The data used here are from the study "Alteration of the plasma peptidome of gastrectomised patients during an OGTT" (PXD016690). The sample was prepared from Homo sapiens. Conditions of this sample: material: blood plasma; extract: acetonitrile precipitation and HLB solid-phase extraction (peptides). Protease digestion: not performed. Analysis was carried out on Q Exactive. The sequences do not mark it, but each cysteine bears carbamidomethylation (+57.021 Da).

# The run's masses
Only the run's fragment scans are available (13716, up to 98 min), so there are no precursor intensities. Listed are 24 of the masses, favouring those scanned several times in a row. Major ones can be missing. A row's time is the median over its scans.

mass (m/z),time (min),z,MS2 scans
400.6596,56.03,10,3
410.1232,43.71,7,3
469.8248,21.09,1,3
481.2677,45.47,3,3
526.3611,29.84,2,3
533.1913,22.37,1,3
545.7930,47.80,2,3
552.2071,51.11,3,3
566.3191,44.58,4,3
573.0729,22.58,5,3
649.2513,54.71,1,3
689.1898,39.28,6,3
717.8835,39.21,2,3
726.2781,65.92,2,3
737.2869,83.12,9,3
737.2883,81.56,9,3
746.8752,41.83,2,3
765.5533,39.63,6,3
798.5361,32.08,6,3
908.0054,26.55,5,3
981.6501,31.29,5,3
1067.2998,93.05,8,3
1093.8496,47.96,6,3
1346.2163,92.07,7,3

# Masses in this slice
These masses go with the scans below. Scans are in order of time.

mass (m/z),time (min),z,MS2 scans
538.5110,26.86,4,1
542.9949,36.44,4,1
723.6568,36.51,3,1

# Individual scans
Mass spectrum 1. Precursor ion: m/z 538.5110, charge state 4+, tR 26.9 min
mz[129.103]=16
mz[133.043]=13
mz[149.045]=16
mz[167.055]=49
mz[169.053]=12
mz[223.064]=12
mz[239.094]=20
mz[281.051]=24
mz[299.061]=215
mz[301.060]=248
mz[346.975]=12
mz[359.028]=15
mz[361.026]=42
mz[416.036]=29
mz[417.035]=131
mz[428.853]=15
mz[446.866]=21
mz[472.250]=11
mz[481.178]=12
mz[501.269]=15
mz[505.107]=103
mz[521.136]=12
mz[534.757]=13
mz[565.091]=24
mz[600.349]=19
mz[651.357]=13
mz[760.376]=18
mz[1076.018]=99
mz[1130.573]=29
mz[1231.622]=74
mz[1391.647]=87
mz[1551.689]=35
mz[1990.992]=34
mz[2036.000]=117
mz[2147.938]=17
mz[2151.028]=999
Marked peaks: immonium C(cam) at 133.043; b4 at 472.250; y8++ at 501.269; b5 at 600.349; b6 at 760.376; p++ at 1076.018; y9 at 1130.573; y10 at 1231.622; y11 at 1391.647; y12 at 1551.689; y16 at 2036.000; p at 2151.028
ID: DRVTKCCTESLVNRRPC
Certainty: 0.90
Could also be: none

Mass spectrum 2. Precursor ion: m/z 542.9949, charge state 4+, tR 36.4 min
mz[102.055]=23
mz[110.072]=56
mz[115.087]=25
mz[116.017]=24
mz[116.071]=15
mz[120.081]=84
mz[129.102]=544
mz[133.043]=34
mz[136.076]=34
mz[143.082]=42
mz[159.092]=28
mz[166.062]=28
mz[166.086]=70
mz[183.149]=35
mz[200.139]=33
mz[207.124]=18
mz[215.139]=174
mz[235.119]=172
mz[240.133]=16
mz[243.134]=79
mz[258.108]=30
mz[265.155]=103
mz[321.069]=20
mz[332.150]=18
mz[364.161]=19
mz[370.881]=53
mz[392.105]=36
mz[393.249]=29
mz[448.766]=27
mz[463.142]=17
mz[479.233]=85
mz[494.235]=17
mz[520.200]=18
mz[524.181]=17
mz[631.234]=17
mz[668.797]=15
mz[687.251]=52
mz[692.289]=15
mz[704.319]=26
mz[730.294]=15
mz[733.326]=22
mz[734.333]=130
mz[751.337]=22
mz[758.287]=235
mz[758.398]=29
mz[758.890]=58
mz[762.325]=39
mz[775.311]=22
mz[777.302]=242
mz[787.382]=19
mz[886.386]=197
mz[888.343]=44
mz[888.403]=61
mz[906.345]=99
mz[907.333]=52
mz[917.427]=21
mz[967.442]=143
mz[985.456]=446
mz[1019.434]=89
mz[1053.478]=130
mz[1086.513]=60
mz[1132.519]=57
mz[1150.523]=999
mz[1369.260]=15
Marked peaks: immonium E at 102.055; immonium H at 110.072; int AA-CO at 115.087; immonium F at 120.081; immonium C(cam) at 133.043; immonium Y at 136.076; int AA at 143.082; y1 at 166.086; int AK at 200.139; int PH-CO at 207.124; a2 at 215.139; int PH at 235.119; b2 at 243.134; int AAD at 258.108; y2 at 265.155; int CC at 321.069; int PHE at 364.161; int CCA at 392.105; y3 at 393.249; int CCAA at 463.142; int KCCA at 520.200; int ECYA at 524.181; y11++ at 668.797; int PHECY at 687.251; y12++ at 704.319; a6 at 734.333; int PHECYA at 758.287; b6 at 762.325; y6 at 787.382; b8-H2O at 886.386; b9 at 1019.434; y8 at 1053.478; y9-H2O at 1132.519; y9 at 1150.523
ID: LEKCCAAADPHECYAKVF
Certainty: 0.99
Could also be: none

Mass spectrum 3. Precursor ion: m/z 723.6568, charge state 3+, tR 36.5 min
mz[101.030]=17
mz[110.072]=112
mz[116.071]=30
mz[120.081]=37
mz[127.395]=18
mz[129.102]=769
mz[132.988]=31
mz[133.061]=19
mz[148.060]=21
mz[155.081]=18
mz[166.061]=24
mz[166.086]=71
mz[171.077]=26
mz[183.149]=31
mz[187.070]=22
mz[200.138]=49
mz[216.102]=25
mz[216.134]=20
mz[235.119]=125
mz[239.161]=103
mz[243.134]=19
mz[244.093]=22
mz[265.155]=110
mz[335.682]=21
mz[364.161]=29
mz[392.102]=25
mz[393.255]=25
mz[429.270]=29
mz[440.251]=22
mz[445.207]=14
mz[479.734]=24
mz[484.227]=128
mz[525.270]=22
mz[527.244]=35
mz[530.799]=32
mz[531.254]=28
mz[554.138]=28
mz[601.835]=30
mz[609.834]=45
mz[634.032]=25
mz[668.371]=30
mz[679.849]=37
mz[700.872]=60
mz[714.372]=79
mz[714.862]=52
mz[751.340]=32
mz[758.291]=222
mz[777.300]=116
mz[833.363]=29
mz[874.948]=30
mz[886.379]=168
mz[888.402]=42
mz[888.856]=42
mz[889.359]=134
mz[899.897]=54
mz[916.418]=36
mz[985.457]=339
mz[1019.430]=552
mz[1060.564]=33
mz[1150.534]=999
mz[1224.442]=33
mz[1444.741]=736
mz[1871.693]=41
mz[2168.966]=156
Same neutral mass as scan 2, in a different charge state and at about the same time. Recurring here: scan 2's b2, b9, y1, y2 and y9.
Marked peaks: immonium H at 110.072; immonium F at 120.081; y1 at 166.086; b2 at 243.134; y2 at 265.155; int PHE at 364.161; int CCA at 392.102; y8++ at 527.244; b4 at 531.254; int PHECYA at 758.291; b7 at 833.363; b15++ at 888.856; y7 at 916.418; b9 at 1019.430; y9 at 1150.534; p at 2168.966
ID: LEKCCAAADPHECYAKVF
Certainty: 0.99
Could also be: none

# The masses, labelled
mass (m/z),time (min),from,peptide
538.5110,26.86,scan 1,DRVTKCCTESLVNRRPC
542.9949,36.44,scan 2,LEKCCAAADPHECYAKVF
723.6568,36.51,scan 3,LEKCCAAADPHECYAKVF